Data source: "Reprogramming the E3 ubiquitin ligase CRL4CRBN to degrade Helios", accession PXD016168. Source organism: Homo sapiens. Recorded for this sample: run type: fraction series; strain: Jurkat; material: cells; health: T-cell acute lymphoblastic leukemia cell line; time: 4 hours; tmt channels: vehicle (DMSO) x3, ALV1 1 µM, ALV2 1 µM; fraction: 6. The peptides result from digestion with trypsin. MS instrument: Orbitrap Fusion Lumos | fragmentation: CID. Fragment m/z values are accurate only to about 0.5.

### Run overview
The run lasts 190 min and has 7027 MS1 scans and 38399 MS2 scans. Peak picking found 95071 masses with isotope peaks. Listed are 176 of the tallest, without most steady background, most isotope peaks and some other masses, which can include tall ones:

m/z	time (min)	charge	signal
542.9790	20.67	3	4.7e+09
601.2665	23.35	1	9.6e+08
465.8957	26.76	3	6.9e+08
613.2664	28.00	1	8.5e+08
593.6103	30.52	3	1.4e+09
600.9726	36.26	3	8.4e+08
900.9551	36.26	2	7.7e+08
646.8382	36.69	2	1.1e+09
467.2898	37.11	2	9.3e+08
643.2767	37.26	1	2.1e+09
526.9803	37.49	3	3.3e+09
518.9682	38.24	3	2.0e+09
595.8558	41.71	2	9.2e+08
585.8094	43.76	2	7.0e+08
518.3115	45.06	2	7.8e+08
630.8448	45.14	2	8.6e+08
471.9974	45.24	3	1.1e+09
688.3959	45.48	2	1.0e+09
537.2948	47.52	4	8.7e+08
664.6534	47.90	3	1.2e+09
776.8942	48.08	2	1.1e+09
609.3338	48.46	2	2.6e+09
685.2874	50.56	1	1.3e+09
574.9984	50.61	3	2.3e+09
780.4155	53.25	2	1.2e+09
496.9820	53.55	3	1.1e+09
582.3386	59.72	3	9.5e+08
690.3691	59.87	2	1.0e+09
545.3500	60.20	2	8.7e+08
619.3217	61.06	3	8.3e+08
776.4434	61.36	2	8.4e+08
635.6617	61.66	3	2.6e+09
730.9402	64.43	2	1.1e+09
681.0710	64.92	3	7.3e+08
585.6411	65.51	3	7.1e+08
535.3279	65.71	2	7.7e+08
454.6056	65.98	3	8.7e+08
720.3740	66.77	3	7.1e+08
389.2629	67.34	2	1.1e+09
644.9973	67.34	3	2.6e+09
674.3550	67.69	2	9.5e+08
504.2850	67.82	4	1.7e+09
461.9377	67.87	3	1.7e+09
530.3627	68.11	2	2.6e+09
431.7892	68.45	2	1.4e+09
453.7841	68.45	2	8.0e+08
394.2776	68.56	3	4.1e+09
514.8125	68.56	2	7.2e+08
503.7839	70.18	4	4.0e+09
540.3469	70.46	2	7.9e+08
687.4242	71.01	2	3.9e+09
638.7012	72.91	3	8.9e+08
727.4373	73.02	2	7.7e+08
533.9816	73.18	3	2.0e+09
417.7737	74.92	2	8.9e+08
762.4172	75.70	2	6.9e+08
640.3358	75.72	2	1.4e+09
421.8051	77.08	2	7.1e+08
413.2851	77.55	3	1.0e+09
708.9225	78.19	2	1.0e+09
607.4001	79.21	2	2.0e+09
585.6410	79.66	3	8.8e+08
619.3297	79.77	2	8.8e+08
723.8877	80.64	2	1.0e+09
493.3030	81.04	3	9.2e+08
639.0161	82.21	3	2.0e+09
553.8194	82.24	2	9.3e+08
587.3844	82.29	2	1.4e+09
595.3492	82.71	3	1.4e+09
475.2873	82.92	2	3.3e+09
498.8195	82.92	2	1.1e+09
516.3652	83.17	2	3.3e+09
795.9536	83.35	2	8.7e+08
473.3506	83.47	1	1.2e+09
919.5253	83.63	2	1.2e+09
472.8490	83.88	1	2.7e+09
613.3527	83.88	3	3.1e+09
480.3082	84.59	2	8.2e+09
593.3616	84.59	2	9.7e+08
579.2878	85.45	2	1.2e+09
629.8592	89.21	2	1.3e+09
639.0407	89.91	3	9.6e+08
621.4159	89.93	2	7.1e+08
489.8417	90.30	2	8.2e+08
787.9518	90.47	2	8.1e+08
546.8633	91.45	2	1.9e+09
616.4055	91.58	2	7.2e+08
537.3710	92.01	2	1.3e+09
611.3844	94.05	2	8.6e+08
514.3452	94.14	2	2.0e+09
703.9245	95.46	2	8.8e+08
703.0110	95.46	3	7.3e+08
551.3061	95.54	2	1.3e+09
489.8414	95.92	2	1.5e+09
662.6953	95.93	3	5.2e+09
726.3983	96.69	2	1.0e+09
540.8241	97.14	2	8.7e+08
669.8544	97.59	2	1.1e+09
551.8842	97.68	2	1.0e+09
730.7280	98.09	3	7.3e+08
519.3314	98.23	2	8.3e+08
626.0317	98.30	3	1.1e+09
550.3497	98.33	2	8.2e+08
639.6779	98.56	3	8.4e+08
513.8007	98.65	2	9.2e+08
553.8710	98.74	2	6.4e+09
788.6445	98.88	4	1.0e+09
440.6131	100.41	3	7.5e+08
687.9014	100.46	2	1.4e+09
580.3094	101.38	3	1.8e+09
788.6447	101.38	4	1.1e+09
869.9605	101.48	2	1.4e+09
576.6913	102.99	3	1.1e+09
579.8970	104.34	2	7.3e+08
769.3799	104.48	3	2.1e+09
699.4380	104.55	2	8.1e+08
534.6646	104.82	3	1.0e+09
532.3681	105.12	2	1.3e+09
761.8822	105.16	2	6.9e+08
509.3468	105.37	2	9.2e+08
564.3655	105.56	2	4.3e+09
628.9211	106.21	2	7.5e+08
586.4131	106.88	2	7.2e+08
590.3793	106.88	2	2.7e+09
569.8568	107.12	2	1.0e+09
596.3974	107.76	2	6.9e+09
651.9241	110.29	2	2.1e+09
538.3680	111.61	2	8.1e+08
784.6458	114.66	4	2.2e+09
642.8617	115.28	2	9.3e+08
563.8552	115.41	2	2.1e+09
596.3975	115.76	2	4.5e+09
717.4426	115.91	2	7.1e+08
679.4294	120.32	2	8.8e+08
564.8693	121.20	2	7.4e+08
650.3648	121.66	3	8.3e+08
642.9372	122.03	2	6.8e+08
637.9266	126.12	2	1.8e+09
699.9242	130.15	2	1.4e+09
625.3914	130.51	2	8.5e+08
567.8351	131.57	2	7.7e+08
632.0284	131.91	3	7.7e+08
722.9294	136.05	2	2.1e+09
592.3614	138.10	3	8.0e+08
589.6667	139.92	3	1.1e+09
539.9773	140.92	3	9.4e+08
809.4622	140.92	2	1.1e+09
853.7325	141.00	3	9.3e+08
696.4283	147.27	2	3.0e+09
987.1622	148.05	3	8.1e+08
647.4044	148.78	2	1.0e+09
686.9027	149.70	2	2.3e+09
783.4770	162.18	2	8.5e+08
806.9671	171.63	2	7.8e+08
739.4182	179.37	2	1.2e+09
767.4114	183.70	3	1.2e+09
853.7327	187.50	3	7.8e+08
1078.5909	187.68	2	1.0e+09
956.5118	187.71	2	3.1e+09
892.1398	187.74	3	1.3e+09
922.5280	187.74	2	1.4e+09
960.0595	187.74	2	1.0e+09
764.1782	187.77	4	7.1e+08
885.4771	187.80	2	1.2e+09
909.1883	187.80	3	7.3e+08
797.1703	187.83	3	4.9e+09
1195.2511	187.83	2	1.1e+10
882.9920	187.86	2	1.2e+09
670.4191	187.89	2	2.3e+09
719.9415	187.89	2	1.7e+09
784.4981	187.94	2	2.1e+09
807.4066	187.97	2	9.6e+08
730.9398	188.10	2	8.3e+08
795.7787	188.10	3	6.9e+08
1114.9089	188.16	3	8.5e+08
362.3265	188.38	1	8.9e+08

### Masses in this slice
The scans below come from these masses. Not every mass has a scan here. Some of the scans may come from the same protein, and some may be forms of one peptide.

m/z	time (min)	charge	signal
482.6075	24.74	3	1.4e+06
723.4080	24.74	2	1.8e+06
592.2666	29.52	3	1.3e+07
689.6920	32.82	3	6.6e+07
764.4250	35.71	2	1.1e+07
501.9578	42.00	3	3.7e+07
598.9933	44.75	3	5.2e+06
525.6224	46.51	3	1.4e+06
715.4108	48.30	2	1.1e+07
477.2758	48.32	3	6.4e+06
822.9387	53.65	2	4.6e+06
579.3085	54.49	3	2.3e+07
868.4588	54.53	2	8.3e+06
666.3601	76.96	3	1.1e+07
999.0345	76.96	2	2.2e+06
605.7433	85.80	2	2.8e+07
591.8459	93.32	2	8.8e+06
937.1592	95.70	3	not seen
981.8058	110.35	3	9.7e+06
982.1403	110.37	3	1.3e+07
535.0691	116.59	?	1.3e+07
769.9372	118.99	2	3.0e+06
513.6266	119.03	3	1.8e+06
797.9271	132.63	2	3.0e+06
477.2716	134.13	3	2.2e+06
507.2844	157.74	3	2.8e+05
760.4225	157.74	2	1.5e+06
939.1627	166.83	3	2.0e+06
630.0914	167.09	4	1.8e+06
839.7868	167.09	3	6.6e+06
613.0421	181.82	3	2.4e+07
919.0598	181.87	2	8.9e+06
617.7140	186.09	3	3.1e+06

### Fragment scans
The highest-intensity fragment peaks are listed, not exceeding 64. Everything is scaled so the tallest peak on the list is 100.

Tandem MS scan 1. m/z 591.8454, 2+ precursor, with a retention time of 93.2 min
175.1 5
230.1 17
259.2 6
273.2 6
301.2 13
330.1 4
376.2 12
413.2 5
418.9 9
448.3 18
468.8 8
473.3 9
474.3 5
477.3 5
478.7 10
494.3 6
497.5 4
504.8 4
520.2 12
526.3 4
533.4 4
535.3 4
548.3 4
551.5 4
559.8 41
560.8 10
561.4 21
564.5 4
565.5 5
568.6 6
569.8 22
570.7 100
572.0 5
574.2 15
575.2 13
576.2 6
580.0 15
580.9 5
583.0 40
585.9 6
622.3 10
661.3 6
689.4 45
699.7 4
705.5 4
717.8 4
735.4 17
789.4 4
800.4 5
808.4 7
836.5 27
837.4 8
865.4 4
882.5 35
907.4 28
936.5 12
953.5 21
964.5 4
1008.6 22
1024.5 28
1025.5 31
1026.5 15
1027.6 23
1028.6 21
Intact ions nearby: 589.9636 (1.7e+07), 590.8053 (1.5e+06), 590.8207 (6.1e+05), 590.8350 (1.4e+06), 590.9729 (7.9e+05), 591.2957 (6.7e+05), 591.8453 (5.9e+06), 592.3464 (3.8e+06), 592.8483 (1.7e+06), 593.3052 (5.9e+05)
Leading candidate: [+229.1629]-AFIQFATR
Assignment confidence: 0.99
Labelled peaks: 175.1 y(1), 259.2 y(2)-NH3, 273.2 a(1), 301.2 b(1), 330.1 y(3)-NH3, 448.3 b(2), 477.3 y(4)-NH3, 494.3 y(4), 533.4 a(3), 561.4 b(3), 583.0 precursor-H2O++, 622.3 y(5), 689.4 b(4), 735.4 y(6), 836.5 b(5), 837.4 b(5) isotope, 865.4 y(7)-NH3, 882.5 y(7), 907.4 b(6), 1008.6 b(7)

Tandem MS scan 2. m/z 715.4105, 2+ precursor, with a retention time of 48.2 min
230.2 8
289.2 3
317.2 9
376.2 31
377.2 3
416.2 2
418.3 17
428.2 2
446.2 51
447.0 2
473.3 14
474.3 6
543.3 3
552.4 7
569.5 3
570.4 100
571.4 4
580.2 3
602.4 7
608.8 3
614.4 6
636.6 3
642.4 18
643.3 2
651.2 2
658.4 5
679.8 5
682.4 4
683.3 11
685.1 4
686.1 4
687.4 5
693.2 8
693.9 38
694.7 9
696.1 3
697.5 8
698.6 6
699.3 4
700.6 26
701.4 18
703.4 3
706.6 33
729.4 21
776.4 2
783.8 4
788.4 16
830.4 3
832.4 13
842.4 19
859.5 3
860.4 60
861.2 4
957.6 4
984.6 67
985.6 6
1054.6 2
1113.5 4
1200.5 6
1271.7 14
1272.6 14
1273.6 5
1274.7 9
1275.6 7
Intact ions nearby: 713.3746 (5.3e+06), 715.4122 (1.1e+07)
Leading candidate: [+229.1629]-SEPVSMPPK[+229.1629]
Assignment confidence: 0.99
Labelled peaks: 289.2 a(1), 317.2 b(1), 376.2 y(1), 377.2 y(1) isotope, 418.3 a(2), 428.2 b(2)-H2O, 446.2 b(2), 447.0 b(2) isotope, 473.3 y(2), 474.3 y(2) isotope, 543.3 b(3), 552.4 y(3)-H2O, 570.4 y(3), 571.4 y(3) isotope, 614.4 a(4), 642.4 b(4), 643.3 b(4) isotope, 701.4 y(4), 706.6 precursor-H2O++, 729.4 b(5), 788.4 y(5), 832.4 a(6), 842.4 b(6)-H2O, 860.4 b(6), 861.2 b(6) isotope, 957.6 b(7), 984.6 y(7), 985.6 y(7) isotope, 1054.6 b(8), 1113.5 y(8)

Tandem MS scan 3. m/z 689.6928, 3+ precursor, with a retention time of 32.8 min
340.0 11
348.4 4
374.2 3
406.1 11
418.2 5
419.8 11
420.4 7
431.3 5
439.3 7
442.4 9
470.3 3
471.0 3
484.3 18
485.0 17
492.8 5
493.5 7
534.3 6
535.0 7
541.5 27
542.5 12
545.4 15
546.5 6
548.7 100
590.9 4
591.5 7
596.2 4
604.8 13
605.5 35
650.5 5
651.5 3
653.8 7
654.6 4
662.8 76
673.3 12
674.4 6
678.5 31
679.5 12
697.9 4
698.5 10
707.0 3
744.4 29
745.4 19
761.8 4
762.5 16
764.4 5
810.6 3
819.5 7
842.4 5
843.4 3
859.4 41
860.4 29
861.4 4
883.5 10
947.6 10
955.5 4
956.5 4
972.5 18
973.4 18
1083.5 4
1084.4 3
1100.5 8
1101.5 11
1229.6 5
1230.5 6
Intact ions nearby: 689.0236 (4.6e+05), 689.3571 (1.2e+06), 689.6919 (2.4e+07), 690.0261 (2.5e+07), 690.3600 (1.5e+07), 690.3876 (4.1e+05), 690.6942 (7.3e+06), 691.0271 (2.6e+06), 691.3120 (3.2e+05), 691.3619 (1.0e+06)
Leading candidate: [+229.1629]-LVVHC[+57.0215]EQLDAQNQQR
Assignment confidence: 0.99
Labelled peaks: 340.0 b(4)++, 419.8 b(5)++, 431.3 y(3), 442.4 b(2), 484.3 b(6)++, 541.5 b(3), 542.5 b(3) isotope, 545.4 y(4), 546.5 y(4) isotope, 548.7 b(7)++, 604.8 b(8)++, 650.5 a(4), 662.8 b(9)++, 673.3 y(5), 674.4 y(5) isotope, 678.5 b(4), 679.5 b(4) isotope, 697.9 b(10)++, 744.4 y(6), 859.4 y(7), 860.4 y(7) isotope, 955.5 y(8)-NH3, 972.5 y(8), 1100.5 y(9), 1229.6 y(10)

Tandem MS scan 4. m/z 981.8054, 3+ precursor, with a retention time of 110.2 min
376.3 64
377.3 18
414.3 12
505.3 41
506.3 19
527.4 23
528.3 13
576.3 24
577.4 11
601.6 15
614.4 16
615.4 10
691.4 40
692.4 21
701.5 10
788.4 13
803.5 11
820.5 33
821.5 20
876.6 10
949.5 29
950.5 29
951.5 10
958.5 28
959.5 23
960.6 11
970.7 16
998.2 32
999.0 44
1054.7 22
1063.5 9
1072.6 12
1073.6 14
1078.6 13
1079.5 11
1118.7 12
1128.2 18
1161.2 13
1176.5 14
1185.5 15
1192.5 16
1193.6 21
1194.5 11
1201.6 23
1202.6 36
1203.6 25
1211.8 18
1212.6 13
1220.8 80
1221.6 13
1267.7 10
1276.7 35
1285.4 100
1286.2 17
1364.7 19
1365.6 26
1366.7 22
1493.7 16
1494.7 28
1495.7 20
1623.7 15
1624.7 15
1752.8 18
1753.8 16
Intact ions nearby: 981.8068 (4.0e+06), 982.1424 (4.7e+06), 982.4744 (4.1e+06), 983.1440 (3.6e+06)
Leading candidate: [+229.1629]-ALLSSSGLNEYEEENEEEDAEK[+229.1629]
Assignment confidence: 0.99
Labelled peaks: 376.3 y(1), 377.3 y(1) isotope, 414.3 b(2), 505.3 y(2), 527.4 b(3), 576.3 y(3), 577.4 y(3) isotope, 614.4 b(4), 691.4 y(4), 692.4 y(4) isotope, 701.5 b(5), 788.4 b(6), 820.5 y(5), 821.5 y(5) isotope, 876.6 b(14)++, 949.5 y(6), 958.5 b(8), 998.2 b(16)++, 1072.6 b(9), 1078.6 y(7) or y(16)++, 1192.5 y(8), 1201.6 b(10), 1364.7 b(11), 1493.7 b(12)

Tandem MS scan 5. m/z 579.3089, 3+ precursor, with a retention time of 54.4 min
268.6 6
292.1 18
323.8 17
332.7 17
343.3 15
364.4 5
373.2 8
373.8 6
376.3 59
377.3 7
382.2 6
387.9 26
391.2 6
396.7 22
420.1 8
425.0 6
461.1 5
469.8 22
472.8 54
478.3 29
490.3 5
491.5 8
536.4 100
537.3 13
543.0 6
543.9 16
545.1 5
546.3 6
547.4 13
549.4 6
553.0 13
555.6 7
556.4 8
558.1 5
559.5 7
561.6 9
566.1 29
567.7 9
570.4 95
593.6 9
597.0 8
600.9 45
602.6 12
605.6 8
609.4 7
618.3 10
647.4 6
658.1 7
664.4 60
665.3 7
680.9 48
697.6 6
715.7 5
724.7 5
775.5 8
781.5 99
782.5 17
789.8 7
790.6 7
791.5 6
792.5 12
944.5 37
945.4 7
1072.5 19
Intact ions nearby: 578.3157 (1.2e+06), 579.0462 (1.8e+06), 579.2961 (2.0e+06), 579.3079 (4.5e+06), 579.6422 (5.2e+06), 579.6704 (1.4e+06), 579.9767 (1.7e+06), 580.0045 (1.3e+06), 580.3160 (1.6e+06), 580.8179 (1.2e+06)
Leading candidate: [+229.1629]-SLSTYYQQC[+57.0215]K[+229.1629]
Assignment confidence: 0.99
Labelled peaks: 268.6 y(2)++, 332.7 y(3)++, 376.3 y(1), 377.3 y(1) isotope, 382.2 b(5)-H2O++, 391.2 b(5)++, 396.7 y(4)++, 472.8 b(6)++, 478.3 y(5)++, 536.4 y(2), 537.3 y(2) isotope, 600.9 b(8)++, 618.3 b(4), 647.4 y(3)-NH3, 664.4 y(3), 665.3 y(3) isotope, 680.9 b(9)++, 775.5 y(4)-NH3, 781.5 b(5), 782.5 b(5) isotope, 792.5 y(4), 944.5 b(6), 945.4 b(6) isotope, 1072.5 b(7)

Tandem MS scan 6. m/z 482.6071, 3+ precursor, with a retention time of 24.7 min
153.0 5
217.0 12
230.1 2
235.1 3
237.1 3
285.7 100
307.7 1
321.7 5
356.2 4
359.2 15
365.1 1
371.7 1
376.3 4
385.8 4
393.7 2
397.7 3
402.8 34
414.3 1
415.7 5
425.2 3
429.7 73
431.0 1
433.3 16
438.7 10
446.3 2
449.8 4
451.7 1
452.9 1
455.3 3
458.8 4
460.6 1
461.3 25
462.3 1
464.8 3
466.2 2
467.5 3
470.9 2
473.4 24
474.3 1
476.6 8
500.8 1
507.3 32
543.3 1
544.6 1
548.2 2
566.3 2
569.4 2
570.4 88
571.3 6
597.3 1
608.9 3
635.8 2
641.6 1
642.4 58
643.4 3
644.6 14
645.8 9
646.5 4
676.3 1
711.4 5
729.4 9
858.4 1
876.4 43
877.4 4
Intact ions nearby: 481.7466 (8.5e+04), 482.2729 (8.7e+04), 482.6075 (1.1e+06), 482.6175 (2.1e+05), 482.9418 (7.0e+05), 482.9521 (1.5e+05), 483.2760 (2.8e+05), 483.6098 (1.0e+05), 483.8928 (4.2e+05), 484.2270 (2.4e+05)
Against scan 2, the neutral mass is about 15.99 Da heavier. The peaks in common include that scan's b(2), b(4), b(5), y(1), y(2) and y(3). Shifted by that mass: that scan's b(6) to 876.4.
Leading candidate: [+229.1629]-SEPVSM[+15.9949]PPK[+229.1629]
Assignment confidence: 0.99
Labelled peaks: 237.1 y(2)++, 285.7 y(3)++, 321.7 b(4)++, 356.2 b(5)-H2O++, 359.2 y(4)++ or y(1)-NH3, 376.3 y(1), 402.8 y(5)++, 429.7 b(6)-H2O++, 438.7 b(6)++, 446.3 b(2), 455.3 y(2)-H2O, 473.4 y(2), 474.3 y(2) isotope, 476.6 precursor-H2O+++, 570.4 y(3), 571.3 y(3) isotope, 642.4 b(4), 643.4 b(4) isotope, 711.4 b(5)-H2O, 729.4 b(5), 876.4 b(6), 877.4 b(6) isotope

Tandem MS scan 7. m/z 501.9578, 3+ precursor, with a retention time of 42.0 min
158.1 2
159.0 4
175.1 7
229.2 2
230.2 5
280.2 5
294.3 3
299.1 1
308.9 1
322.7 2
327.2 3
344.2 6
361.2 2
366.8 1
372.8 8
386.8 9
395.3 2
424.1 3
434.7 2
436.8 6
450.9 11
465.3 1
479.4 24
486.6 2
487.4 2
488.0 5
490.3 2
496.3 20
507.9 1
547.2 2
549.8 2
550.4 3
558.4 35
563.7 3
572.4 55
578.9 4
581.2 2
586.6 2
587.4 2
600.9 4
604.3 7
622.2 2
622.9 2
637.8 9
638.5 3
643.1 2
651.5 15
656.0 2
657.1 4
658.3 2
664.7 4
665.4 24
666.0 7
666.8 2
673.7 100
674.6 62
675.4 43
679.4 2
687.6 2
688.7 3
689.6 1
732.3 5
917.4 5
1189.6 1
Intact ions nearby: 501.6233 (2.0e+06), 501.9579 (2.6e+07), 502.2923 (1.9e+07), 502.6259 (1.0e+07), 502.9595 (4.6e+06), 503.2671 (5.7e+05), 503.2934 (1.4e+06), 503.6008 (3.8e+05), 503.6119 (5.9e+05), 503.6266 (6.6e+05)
Leading candidate: [+229.1629]-K[+229.1629]GQQGWWR
Assignment confidence: 0.99
Labelled peaks: 158.1 y(1)-NH3, 159.0 Imm-W, 175.1 y(1), 322.7 b(2)++, 344.2 y(2)-NH3, 361.2 y(2), 386.8 b(3)++, 450.9 b(4)++, 479.4 b(5)++, 496.3 precursor-H2O+++, 572.4 b(6)++, 587.4 b(1), 604.3 y(4), 665.4 b(7)++, 732.3 y(5), 917.4 y(7)

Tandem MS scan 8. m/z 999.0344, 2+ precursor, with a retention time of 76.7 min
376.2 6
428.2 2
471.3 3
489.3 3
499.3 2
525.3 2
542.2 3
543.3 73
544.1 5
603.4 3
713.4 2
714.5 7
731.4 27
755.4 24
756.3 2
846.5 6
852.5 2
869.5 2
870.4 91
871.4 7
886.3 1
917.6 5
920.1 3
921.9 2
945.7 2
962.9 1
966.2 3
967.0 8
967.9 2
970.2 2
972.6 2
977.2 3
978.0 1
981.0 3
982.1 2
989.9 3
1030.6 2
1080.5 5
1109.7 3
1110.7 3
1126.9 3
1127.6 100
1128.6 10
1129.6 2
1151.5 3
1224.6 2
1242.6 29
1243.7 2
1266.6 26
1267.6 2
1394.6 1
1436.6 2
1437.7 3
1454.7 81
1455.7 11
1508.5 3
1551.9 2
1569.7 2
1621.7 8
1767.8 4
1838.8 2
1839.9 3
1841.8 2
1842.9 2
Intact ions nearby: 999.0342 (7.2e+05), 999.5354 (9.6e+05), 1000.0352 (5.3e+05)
Leading candidate: [+229.1629]-PTDPDDPLADQNIK[+229.1629]
Assignment confidence: 0.99
Labelled peaks: 376.2 y(1), 428.2 b(2), 471.3 y(2)-H2O, 489.3 y(2), 543.3 b(3), 603.4 y(3), 713.4 y(4)-H2O, 714.5 y(4)-NH3, 731.4 y(4), 755.4 b(5), 756.3 b(5) isotope, 846.5 y(5), 852.5 b(6)-H2O, 870.4 b(6), 871.4 b(6) isotope, 917.6 y(6), 989.9 precursor-H2O++, 1080.5 b(8), 1109.7 y(8)-H2O, 1110.7 y(8)-NH3, 1127.6 y(8), 1128.6 y(8) isotope, 1151.5 b(9), 1242.6 y(9), 1243.7 y(9) isotope, 1266.6 b(10), 1267.6 b(10) isotope, 1394.6 b(11), 1436.6 y(11)-H2O, 1437.7 y(11)-NH3, 1454.7 y(11), 1455.7 y(11) isotope, 1508.5 b(12), 1621.7 b(13)

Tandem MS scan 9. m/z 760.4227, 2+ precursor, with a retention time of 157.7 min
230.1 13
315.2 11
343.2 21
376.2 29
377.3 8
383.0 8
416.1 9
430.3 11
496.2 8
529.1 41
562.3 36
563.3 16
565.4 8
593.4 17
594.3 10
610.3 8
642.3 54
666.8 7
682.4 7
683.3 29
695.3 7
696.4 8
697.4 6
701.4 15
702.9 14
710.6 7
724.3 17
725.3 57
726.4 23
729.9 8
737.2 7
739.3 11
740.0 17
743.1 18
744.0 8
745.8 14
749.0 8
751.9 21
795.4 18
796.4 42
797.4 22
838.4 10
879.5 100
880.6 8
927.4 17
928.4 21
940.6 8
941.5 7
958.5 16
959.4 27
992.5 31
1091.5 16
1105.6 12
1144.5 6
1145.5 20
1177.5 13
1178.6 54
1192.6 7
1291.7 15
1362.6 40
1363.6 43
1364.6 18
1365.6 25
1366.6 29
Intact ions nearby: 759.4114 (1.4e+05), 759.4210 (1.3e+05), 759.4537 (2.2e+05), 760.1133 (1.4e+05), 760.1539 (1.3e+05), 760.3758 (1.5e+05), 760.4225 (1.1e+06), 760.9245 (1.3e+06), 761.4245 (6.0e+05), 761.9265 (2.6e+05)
Leading candidate: [+229.1629]-LSYMAYWK[+229.1629]
Assignment confidence: 0.99
Labelled peaks: 315.2 a(1), 343.2 b(1), 376.2 y(1), 377.3 y(1) isotope, 430.3 b(2), 562.3 y(2), 563.3 y(2) isotope, 565.4 a(3), 593.4 b(3), 696.4 a(4), 724.3 b(4), 725.3 y(3), 726.4 y(3) isotope, 795.4 b(5), 796.4 y(4), 797.4 y(4) isotope, 927.4 y(5), 940.6 b(6)-H2O, 958.5 b(6), 1144.5 b(7), 1177.5 y(7)

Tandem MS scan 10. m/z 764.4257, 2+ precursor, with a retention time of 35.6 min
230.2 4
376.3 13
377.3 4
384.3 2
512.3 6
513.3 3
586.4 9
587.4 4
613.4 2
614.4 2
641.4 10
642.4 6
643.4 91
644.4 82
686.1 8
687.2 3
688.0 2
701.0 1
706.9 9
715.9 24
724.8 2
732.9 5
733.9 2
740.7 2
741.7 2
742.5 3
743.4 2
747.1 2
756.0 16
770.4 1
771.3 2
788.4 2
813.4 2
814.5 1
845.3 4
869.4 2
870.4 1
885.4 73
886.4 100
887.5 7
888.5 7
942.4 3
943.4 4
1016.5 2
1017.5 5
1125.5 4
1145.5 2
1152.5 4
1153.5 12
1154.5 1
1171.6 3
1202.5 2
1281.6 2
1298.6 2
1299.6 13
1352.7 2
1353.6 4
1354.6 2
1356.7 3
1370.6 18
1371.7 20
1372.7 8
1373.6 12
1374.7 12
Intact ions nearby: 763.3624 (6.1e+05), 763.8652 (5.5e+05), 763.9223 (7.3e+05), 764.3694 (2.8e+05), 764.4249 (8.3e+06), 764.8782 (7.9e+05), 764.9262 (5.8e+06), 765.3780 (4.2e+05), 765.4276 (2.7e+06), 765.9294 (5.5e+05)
Leading candidate: [+229.1629]-PGQEEDGPLK[+229.1629]
Assignment confidence: 0.99
Labelled peaks: 376.3 y(1), 377.3 y(1) isotope, 384.3 b(2), 512.3 b(3), 513.3 b(3) isotope, 586.4 y(3), 587.4 y(3) isotope, 613.4 a(4), 641.4 b(4), 643.4 y(4), 742.5 a(5), 770.4 b(5), 869.4 y(6)-H2O, 885.4 b(6), 942.4 b(7), 1016.5 y(7), 1152.5 b(9)

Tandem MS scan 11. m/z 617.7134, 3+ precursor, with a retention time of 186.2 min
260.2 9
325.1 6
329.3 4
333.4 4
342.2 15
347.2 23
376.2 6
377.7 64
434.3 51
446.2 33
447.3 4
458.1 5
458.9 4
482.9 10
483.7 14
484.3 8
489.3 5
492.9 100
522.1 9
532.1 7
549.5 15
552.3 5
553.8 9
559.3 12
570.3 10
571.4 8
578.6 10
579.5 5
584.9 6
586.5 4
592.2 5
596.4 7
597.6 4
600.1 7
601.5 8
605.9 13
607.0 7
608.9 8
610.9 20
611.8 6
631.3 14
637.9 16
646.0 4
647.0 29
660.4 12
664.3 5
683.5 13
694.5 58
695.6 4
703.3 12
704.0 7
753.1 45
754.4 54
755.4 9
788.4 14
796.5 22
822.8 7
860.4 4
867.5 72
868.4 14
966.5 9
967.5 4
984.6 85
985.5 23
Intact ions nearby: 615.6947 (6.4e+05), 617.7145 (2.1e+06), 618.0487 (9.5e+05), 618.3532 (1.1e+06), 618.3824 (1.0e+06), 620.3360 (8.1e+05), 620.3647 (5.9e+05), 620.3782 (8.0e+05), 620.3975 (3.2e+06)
Leading candidate: [+229.1629]-VPGSIALPVQTLVSAR[+14.0157]
Assignment confidence: 0.90
Labelled peaks: 260.2 y(2), 329.3 b(1), 347.2 y(3), 377.7 b(6)++, 434.3 b(7)++, 446.2 y(4), 447.3 y(4) isotope, 482.9 b(8)++, 483.7 y(9)-H2O++, 492.9 y(9)++, 549.5 y(10)++, 552.3 b(4)-H2O, 559.3 y(5), 570.3 b(4), 584.9 y(11)++, 596.4 b(10)++, 637.9 b(11)-H2O++, 647.0 b(11)++, 660.4 y(6), 683.5 b(5), 694.5 b(12)-H2O++, 703.3 b(12)++, 753.1 b(13)++, 754.4 b(6), 755.4 b(6) isotope, 788.4 y(7), 796.5 b(14)++, 867.5 b(7), 868.4 b(7) isotope, 966.5 y(9)-H2O, 967.5 y(9)-H2O isotope, 984.6 y(9), 985.5 y(9) isotope

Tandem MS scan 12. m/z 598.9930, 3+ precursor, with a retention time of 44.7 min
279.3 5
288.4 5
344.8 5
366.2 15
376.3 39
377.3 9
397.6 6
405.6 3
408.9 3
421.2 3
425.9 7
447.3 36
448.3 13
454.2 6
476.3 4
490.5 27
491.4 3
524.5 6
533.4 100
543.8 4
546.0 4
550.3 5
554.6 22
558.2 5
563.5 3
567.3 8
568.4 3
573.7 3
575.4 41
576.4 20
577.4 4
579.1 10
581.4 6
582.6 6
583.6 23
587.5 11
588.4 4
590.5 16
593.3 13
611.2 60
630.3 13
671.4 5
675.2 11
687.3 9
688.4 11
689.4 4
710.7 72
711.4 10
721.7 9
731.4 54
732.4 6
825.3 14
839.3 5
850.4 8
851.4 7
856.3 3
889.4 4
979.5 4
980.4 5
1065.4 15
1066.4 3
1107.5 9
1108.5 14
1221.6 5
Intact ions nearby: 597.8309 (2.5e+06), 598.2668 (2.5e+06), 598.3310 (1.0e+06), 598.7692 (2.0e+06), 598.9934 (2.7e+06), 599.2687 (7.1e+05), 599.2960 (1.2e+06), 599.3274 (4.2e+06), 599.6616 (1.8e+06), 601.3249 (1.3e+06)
Leading candidate: [+229.1629]-AQEEYEQIQAK[+229.1629]
Assignment confidence: 0.99
Labelled peaks: 376.3 y(1), 377.3 y(1) isotope, 408.9 y(5)++, 425.9 b(5)++, 447.3 y(2), 448.3 y(2) isotope, 490.5 b(6)++, 554.6 b(7)++ or y(7)++, 558.2 b(3), 575.4 y(3), 576.4 y(3) isotope, 593.3 precursor-H2O+++, 611.2 b(8)++, 671.4 y(4)-NH3, 675.2 b(9)++ or y(9)-H2O++, 687.3 b(4), 688.4 y(4), 689.4 y(4) isotope, 710.7 b(10)++, 850.4 b(5), 979.5 b(6), 1107.5 b(7), 1108.5 y(7)

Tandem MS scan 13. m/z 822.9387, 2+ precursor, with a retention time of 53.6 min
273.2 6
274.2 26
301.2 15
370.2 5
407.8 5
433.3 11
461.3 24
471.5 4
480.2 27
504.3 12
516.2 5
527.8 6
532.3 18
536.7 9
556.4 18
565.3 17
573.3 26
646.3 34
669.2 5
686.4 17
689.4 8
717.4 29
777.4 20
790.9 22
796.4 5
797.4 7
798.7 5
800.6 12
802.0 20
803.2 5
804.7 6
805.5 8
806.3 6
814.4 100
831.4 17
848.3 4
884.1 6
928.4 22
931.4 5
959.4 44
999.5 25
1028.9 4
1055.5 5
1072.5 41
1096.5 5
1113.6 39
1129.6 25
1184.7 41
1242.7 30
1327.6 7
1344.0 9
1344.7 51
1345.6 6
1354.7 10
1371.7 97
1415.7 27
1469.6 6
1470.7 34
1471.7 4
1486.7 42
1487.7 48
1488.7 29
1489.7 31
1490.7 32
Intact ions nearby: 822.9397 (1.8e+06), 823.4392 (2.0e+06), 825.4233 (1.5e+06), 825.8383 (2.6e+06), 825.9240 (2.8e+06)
Leading candidate: [+229.1629]-AC[+57.0215]ANANQLGLEVR
Assignment confidence: 0.99
Labelled peaks: 273.2 a(1), 274.2 y(2), 301.2 b(1), 407.8 y(7)++, 433.3 a(2), 461.3 b(2), 504.3 a(3), 516.2 y(4), 532.3 b(3), 573.3 y(5), 646.3 b(4), 686.4 y(6), 689.4 a(5), 717.4 b(5), 796.4 y(7)-H2O, 797.4 y(7)-NH3, 831.4 b(6), 928.4 y(8), 931.4 a(7), 959.4 b(7), 999.5 y(9), 1055.5 b(8)-NH3, 1072.5 b(8), 1096.5 y(10)-NH3, 1113.6 y(10), 1129.6 b(9), 1184.7 y(11), 1242.7 b(10), 1327.6 y(12)-NH3, 1344.7 y(12), 1345.6 y(12) isotope, 1354.7 b(11)-NH3, 1371.7 b(11), 1470.7 b(12), 1471.7 b(12) isotope

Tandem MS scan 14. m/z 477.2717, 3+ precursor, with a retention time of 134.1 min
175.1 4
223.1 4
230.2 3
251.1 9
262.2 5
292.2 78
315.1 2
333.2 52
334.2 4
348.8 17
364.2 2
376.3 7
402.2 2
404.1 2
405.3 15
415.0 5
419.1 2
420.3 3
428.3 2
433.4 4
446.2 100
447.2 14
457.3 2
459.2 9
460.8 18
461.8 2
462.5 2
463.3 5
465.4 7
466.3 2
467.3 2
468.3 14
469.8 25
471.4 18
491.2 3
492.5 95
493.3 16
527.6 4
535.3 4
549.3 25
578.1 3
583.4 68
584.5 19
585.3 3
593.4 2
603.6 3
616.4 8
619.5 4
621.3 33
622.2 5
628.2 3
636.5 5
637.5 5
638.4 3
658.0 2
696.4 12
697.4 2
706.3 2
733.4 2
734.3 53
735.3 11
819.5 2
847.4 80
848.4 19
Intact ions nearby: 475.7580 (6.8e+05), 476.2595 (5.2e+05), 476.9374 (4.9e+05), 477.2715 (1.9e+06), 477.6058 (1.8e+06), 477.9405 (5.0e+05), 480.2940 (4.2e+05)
Leading candidate: [+229.1629]-FDELLHLASR
Assignment confidence: 0.99
Labelled peaks: 175.1 y(1), 262.2 y(2), 292.2 y(5)++, 315.1 y(3)-H2O, 333.2 y(3), 348.8 y(6)++, 405.3 y(7)++, 446.2 y(4), 447.2 y(4) isotope, 460.8 y(8)-H2O++, 469.8 y(8)++, 471.4 precursor-H2O+++, 492.5 b(6)++, 549.3 b(7)++, 583.4 y(5), 584.5 y(5) isotope, 621.3 b(3), 622.2 b(3) isotope, 696.4 y(6), 697.4 y(6) isotope, 734.3 b(4), 735.3 b(4) isotope, 847.4 b(5), 848.4 b(5) isotope

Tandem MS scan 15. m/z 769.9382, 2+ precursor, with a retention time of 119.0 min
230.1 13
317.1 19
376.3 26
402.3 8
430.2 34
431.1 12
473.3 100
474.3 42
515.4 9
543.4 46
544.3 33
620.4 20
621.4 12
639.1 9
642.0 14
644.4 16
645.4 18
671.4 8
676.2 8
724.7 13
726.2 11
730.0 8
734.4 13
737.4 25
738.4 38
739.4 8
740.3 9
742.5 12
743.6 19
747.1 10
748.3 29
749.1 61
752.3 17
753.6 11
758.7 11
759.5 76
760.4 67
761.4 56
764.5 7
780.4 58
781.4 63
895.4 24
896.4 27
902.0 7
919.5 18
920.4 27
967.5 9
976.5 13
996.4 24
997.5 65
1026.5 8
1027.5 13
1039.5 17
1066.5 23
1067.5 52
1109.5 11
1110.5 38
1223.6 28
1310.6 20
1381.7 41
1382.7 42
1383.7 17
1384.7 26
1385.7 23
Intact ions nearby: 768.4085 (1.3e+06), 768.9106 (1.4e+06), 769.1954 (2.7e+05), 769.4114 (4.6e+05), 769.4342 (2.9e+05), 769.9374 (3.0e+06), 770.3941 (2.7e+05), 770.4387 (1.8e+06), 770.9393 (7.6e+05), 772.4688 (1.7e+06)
Leading candidate: [+229.1629]-SLLTDC[+57.0215]FPK[+229.1629]
Assignment confidence: 0.99
Labelled peaks: 317.1 b(1), 376.3 y(1), 402.3 a(2), 430.2 b(2), 431.1 b(2) isotope, 473.3 y(2), 474.3 y(2) isotope, 515.4 a(3), 543.4 b(3), 620.4 y(3), 644.4 b(4), 759.5 b(5), 780.4 y(4), 895.4 y(5), 919.5 b(6), 996.4 y(6), 1066.5 b(7), 1109.5 y(7)

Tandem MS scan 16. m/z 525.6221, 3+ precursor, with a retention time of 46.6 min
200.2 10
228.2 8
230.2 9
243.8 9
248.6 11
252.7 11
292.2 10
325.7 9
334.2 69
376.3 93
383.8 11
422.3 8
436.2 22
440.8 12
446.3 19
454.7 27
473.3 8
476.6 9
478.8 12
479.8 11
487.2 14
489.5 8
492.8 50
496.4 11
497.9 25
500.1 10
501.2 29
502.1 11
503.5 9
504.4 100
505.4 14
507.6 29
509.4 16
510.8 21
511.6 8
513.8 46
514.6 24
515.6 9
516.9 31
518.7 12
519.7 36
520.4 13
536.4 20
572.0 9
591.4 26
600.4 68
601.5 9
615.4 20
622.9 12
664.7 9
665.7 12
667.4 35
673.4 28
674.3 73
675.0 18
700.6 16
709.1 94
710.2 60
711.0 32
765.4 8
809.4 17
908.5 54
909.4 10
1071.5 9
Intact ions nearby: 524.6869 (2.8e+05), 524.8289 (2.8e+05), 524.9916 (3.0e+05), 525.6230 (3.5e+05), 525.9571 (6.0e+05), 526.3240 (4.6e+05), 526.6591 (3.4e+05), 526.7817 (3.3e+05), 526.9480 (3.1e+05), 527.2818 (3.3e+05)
Leading candidate: NIPHEAFVYQK[+229.1629]
Assignment confidence: 0.99
Labelled peaks: 200.2 a(2), 228.2 b(2), 252.7 y(2)++, 334.2 y(3)++, 376.3 y(1), 383.8 y(4)++, 454.7 b(8)++, 492.8 y(6)++, 504.4 y(2), 505.4 y(2) isotope, 519.7 precursor-H2O+++, 536.4 b(9)++, 591.4 b(10)-H2O++ or b(5), 600.4 b(10)++, 667.4 y(3), 674.3 y(9)++, 809.4 b(7), 908.5 b(8), 909.4 b(8) isotope, 1071.5 b(9)

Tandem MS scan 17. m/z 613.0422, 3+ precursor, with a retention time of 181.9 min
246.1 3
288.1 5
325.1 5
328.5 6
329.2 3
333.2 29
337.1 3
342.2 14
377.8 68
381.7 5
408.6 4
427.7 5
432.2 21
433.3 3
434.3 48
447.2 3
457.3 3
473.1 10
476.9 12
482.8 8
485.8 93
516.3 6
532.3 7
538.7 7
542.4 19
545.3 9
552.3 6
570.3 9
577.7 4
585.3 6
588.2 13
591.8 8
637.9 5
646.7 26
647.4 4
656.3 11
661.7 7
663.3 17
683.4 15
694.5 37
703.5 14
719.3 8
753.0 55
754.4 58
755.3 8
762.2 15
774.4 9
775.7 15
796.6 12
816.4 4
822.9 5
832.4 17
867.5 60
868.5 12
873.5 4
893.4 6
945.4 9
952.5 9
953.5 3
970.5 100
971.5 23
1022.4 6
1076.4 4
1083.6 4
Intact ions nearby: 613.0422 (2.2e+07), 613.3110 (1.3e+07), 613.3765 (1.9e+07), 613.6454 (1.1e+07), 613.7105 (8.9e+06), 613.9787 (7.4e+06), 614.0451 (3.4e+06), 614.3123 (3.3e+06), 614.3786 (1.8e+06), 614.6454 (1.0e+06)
Against scan 11, this peptide measures about 14.01 Da lighter. Recurring here: that scan's b(6)++, b(7), b(7)++, b(8)++, b(11)++, b(12)++, b(13)++ and b(14)++. Shifted by that mass: scan 11's y(2) to 246.1, y(3) to 333.2, y(4) to 432.2, y(5) to 545.3, y(7) to 774.4.
Leading candidate: [+229.1629]-VPGSIALPVQTLVSAR
Assignment confidence: 0.99
Labelled peaks: 246.1 y(2), 329.2 b(1), 333.2 y(3), 342.2 b(5)++, 377.8 b(6)++, 432.2 y(4), 433.3 y(4) isotope, 434.3 b(7)++, 476.9 y(9)-H2O++, 482.8 b(8)++, 485.8 y(9)++, 532.3 b(9)++, 542.4 y(10)++, 545.3 y(5), 552.3 b(4)-H2O, 570.3 b(4), 577.7 y(11)++, 637.9 b(11)-H2O++, 646.7 b(11)++, 683.4 b(5), 694.5 b(12)-H2O++, 703.5 b(12)++, 753.0 b(13)++, 754.4 b(6), 755.3 b(6) isotope, 774.4 y(7), 796.6 b(14)++, 832.4 b(15)++, 867.5 b(7), 868.5 b(7) isotope, 873.5 y(8), 952.5 y(9)-H2O, 970.5 y(9), 971.5 y(9) isotope, 1083.6 y(10)

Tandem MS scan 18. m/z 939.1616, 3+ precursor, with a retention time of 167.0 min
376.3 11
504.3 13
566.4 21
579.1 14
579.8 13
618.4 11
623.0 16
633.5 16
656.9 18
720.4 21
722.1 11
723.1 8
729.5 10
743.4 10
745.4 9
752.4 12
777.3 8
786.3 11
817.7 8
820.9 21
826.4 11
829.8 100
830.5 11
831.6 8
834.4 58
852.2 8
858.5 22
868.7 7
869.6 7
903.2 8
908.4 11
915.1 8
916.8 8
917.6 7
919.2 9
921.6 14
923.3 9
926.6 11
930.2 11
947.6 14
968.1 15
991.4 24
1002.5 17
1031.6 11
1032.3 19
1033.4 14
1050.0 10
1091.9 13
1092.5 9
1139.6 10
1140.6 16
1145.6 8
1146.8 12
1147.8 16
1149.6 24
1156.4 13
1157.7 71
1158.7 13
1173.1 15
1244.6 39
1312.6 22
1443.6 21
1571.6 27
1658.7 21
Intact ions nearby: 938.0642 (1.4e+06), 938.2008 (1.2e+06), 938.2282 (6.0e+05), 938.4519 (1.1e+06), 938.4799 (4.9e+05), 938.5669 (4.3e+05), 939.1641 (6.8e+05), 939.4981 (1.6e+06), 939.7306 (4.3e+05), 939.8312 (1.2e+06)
Leading candidate: [+229.1629]-ATTQNLGSFYMQSPLLNSEQK[+229.1629]
Assignment confidence: 0.99
Labelled peaks: 376.3 y(1), 504.3 y(2), 623.0 y(9)++, 633.5 y(3), 656.9 b(10)++, 720.4 y(4), 745.4 b(5), 752.4 y(11)++, 777.3 b(12)-H2O++, 786.3 b(12)++, 820.9 b(13)-H2O++, 829.8 b(13)++, 834.4 y(5), 858.5 b(6), 869.6 b(14)-H2O++, 947.6 y(6), 991.4 b(16)++, 1002.5 b(8), 1091.9 b(18)++, 1139.6 y(8)-H2O, 1140.6 y(8)-NH3, 1149.6 b(9), 1157.7 y(8), 1158.7 y(8) isotope, 1244.6 y(9), 1312.6 b(10), 1443.6 b(11), 1571.6 b(12), 1658.7 b(13)

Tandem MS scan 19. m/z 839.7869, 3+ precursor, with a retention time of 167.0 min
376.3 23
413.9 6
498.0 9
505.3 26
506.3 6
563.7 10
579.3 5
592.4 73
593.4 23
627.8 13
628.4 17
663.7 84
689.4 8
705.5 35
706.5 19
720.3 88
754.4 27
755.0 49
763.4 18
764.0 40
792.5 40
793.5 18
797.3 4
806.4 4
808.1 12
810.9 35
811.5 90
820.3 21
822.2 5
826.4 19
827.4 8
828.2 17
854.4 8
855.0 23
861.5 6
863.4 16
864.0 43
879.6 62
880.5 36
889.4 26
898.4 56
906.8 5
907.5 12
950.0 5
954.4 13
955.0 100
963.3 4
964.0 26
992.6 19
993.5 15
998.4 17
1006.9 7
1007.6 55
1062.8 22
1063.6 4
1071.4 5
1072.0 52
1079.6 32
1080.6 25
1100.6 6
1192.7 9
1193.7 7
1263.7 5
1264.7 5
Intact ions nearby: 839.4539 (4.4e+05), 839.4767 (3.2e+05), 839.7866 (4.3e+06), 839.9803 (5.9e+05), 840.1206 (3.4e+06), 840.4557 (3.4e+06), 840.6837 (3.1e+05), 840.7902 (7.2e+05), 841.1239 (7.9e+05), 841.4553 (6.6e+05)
Leading candidate: [+229.1629]-AGSPFHPAMEALSLSSLSEK[+229.1629]
Assignment confidence: 0.99
Labelled peaks: 376.3 y(1), 413.9 b(6)++, 498.0 b(8)++, 505.3 y(2), 506.3 y(2) isotope, 563.7 b(9)++, 592.4 y(3), 593.4 y(3) isotope, 627.8 b(10)++, 663.7 b(11)++, 689.4 b(5), 705.5 y(4), 706.5 y(4) isotope, 720.3 b(12)++, 763.4 b(13)++, 792.5 y(5), 793.5 y(5) isotope, 820.3 b(14)++, 826.4 b(6), 827.4 b(6) isotope, 861.5 y(6)-H2O, 863.4 b(15)++, 879.6 y(6), 880.5 y(6) isotope, 964.0 b(17)++, 992.6 y(7), 993.5 y(7) isotope, 1006.9 b(18)++, 1072.0 b(19)++, 1079.6 y(8), 1192.7 y(9), 1193.7 y(9) isotope, 1263.7 y(10), 1264.7 y(10) isotope

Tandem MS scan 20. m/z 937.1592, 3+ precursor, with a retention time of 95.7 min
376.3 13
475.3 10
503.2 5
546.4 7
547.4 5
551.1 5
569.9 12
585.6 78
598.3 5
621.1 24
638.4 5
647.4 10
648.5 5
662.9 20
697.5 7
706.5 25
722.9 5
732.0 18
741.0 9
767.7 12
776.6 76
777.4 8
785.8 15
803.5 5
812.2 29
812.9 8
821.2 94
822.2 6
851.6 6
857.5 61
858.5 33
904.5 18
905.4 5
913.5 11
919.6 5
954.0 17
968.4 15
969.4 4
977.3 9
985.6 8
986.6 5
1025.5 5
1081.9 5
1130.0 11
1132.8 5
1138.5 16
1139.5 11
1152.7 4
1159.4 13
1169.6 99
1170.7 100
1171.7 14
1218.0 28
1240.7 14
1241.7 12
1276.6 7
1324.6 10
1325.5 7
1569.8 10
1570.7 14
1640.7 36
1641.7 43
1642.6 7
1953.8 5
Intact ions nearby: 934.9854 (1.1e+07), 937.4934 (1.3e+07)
Leading candidate: [+229.1629]-SSFSSDQGLGESSAAPSQPITAVK[+229.1629]
Assignment confidence: 0.99
Labelled peaks: 376.3 y(1), 475.3 y(2), 546.4 y(3), 569.9 b(9)++, 585.6 y(9)++, 598.3 b(10)++, 621.1 y(10)++, 638.4 b(4), 647.4 y(4), 648.5 y(4) isotope, 662.9 b(11)++, 706.5 b(12)++, 741.0 b(13)-H2O++, 776.6 b(14)-H2O++, 785.8 b(14)++, 821.2 b(15)++, 857.5 y(6), 858.5 y(6) isotope, 968.4 b(7), 969.4 b(7) isotope, 977.3 b(18)++ or y(18)-NH3++, 1025.5 b(8), 1081.9 b(20)++, 1130.0 y(21)++, 1132.8 b(21)++, 1138.5 b(9), 1139.5 b(9) isotope, 1152.7 y(9)-NH3, 1169.6 y(9), 1218.0 b(23)++, 1240.7 y(10), 1241.7 y(10) isotope, 1324.6 b(11), 1325.5 b(11) isotope, 1569.8 b(14), 1640.7 b(15), 1641.7 b(15) isotope

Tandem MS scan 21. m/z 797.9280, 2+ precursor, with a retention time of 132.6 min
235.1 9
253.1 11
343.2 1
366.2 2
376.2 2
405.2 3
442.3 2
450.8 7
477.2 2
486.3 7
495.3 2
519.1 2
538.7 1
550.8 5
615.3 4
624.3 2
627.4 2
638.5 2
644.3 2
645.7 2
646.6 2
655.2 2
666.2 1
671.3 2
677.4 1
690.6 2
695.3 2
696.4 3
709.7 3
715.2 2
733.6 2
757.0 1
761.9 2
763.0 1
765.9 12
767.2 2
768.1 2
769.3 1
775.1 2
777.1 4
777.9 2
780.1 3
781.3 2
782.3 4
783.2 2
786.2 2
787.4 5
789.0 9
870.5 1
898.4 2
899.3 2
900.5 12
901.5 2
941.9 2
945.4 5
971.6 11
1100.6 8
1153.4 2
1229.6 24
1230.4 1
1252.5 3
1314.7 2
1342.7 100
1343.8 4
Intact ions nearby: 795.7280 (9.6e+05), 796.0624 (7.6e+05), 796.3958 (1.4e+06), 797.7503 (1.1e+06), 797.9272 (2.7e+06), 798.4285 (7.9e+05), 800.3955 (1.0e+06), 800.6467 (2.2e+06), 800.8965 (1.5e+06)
Leading candidate: [+229.1629]-LVNAC[+57.0215]LAEELPH
Assignment confidence: 0.99
Labelled peaks: 235.1 y(2)-H2O, 253.1 y(2), 366.2 y(3), 624.3 y(5), 627.4 b(4), 695.3 y(6), 787.4 b(5), 789.0 precursor-H2O++, 900.5 b(6), 901.5 b(6) isotope, 971.6 b(7), 1100.6 b(8), 1153.4 y(10), 1229.6 b(9), 1252.5 y(11), 1342.7 b(10), 1343.8 b(10) isotope

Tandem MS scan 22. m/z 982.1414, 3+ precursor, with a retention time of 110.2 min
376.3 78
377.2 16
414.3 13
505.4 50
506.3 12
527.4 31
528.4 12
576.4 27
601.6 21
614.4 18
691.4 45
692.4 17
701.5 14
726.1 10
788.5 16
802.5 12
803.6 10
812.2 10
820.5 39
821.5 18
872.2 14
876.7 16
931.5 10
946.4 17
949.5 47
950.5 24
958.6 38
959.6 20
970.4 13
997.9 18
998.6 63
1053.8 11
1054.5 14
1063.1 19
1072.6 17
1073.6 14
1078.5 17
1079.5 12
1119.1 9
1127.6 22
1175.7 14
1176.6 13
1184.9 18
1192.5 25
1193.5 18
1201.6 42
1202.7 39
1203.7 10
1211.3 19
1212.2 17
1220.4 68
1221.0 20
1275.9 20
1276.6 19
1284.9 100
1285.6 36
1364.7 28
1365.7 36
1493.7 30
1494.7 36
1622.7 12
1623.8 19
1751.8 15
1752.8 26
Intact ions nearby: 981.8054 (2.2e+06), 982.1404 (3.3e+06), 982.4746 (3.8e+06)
Leading candidate: [+229.1629]-ALLSSSGLN[+0.9840]EYEEENEEEDAEK[+229.1629]
Assignment confidence: 0.35
Other possibilities: [+229.1629]-ALLSSSGLNEYEEENEEEDAEK[+229.1629] with an M+1 precursor 0.25; [+229.1629]-ALLSSSGLNEYEEEN[+0.9840]EEEDAEK[+229.1629] 0.25
A deamidated peptide is hard to tell from a heavier isotope of the unmodified one.
Labelled peaks under the best match: 376.3 y(1), 377.2 y(1) isotope, 414.3 b(2), 505.4 y(2), 506.3 y(2) isotope, 527.4 b(3), 528.4 b(3) isotope, 576.4 y(3), 614.4 b(4), 691.4 y(4), 692.4 y(4) isotope, 701.5 b(5), 726.1 y(10)++, 788.5 b(6), 802.5 y(5)-H2O, 820.5 y(5), 821.5 y(5) isotope, 872.2 y(12)++, 931.5 y(6)-H2O, 949.5 y(6), 950.5 y(6) isotope, 958.6 b(8), 959.6 b(8) isotope, 998.6 b(16)++, 1063.1 b(17)++, 1078.5 y(7), 1079.5 y(7) isotope, 1127.6 b(18)++, 1192.5 y(8), 1193.5 y(8) isotope, 1220.4 b(20)++, 1284.9 b(21)++, 1365.7 b(11), 1494.7 b(12), 1623.8 b(13), 1752.8 b(14)

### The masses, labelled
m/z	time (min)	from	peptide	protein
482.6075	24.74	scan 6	[+229.1629]-SEPVSM[+15.9949]PPK[+229.1629]	VAV1
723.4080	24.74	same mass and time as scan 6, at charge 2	[+229.1629]-SEPVSM[+15.9949]PPK[+229.1629]	VAV1
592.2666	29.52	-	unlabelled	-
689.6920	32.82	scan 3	[+229.1629]-LVVHC[+57.0215]EQLDAQNQQR	URB1
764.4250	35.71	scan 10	[+229.1629]-PGQEEDGPLK[+229.1629]	TAF6
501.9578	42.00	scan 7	[+229.1629]-K[+229.1629]GQQGWWR	VAV1
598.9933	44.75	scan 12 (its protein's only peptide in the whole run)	[+229.1629]-AQEEYEQIQAK[+229.1629]	CCDC59 (rests on one peptide)
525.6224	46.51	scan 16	NIPHEAFVYQK[+229.1629]	PANK4
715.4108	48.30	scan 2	[+229.1629]-SEPVSMPPK[+229.1629]	VAV1
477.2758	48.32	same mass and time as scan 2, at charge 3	[+229.1629]-SEPVSMPPK[+229.1629]	VAV1
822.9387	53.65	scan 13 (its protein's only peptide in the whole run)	[+229.1629]-AC[+57.0215]ANANQLGLEVR	CCNF (rests on one peptide)
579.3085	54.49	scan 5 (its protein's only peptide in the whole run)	[+229.1629]-SLSTYYQQC[+57.0215]K[+229.1629]	MAP3K7 (rests on one peptide)
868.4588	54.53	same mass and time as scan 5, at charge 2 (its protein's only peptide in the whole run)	[+229.1629]-SLSTYYQQC[+57.0215]K[+229.1629]	MAP3K7 (rests on one peptide)
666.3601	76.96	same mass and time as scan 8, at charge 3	[+229.1629]-PTDPDDPLADQNIK[+229.1629]	RBM22
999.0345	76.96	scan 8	[+229.1629]-PTDPDDPLADQNIK[+229.1629]	RBM22
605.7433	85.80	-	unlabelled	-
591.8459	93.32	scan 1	[+229.1629]-AFIQFATR	RBM22
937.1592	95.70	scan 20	[+229.1629]-SSFSSDQGLGESSAAPSQPITAVK[+229.1629]	YLPM1
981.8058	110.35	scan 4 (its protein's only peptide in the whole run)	[+229.1629]-ALLSSSGLNEYEEENEEEDAEK[+229.1629]	MFSD4B (rests on one peptide)
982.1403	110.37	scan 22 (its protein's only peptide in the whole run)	[+229.1629]-ALLSSSGLN[+0.9840]EYEEENEEEDAEK[+229.1629] (uncertain)	MFSD4B (rests on one peptide)
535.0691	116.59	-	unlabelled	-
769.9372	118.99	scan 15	[+229.1629]-SLLTDC[+57.0215]FPK[+229.1629]	ATM
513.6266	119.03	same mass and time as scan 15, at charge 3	[+229.1629]-SLLTDC[+57.0215]FPK[+229.1629]	ATM
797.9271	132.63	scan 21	[+229.1629]-LVNAC[+57.0215]LAEELPH	BOLA2
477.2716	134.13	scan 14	[+229.1629]-FDELLHLASR	PANK4
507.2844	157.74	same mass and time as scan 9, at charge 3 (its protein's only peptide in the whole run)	[+229.1629]-LSYMAYWK[+229.1629]	KAT6A (rests on one peptide)
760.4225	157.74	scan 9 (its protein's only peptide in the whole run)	[+229.1629]-LSYMAYWK[+229.1629]	KAT6A (rests on one peptide)
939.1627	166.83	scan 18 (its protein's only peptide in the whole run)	[+229.1629]-ATTQNLGSFYMQSPLLNSEQK[+229.1629]	ZNF518A (rests on one peptide)
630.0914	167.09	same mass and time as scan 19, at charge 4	[+229.1629]-AGSPFHPAMEALSLSSLSEK[+229.1629]	URB1
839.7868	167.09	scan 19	[+229.1629]-AGSPFHPAMEALSLSSLSEK[+229.1629]	URB1
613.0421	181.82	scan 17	[+229.1629]-VPGSIALPVQTLVSAR	TAF6
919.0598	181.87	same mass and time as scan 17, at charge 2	[+229.1629]-VPGSIALPVQTLVSAR	TAF6
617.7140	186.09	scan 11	[+229.1629]-VPGSIALPVQTLVSAR[+14.0157]	TAF6

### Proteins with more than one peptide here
- Scans 1 and 8: 2 peptides of Pre-mRNA-splicing factor RBM22 (RBM22, Q9NW64). These scans cover residues 186-199 and 270-277 of its 420 residues.
- Scans 2, 6 and 7: 2 peptides of Proto-oncogene vav (VAV1, P15498). These scans cover residues 180-188 and 815-822 of its 845 residues.
- Scans 3 and 19: 2 peptides of Nucleolar pre-ribosomal-associated protein 1 (URB1, O60287). These scans cover residues 964-978 and 2187-2206 of its 2271 residues.
- Scans 10, 11 and 17: 2 peptides of Transcription initiation factor TFIID subunit 6 (TAF6, P49848). These scans cover residues 170-179 and 509-524 of its 677 residues.
- Scans 14 and 16: 2 peptides of 4'-phosphopantetheine phosphatase (PANK4, Q9NVE7). These scans cover residues 161-171 and 235-244 of its 773 residues.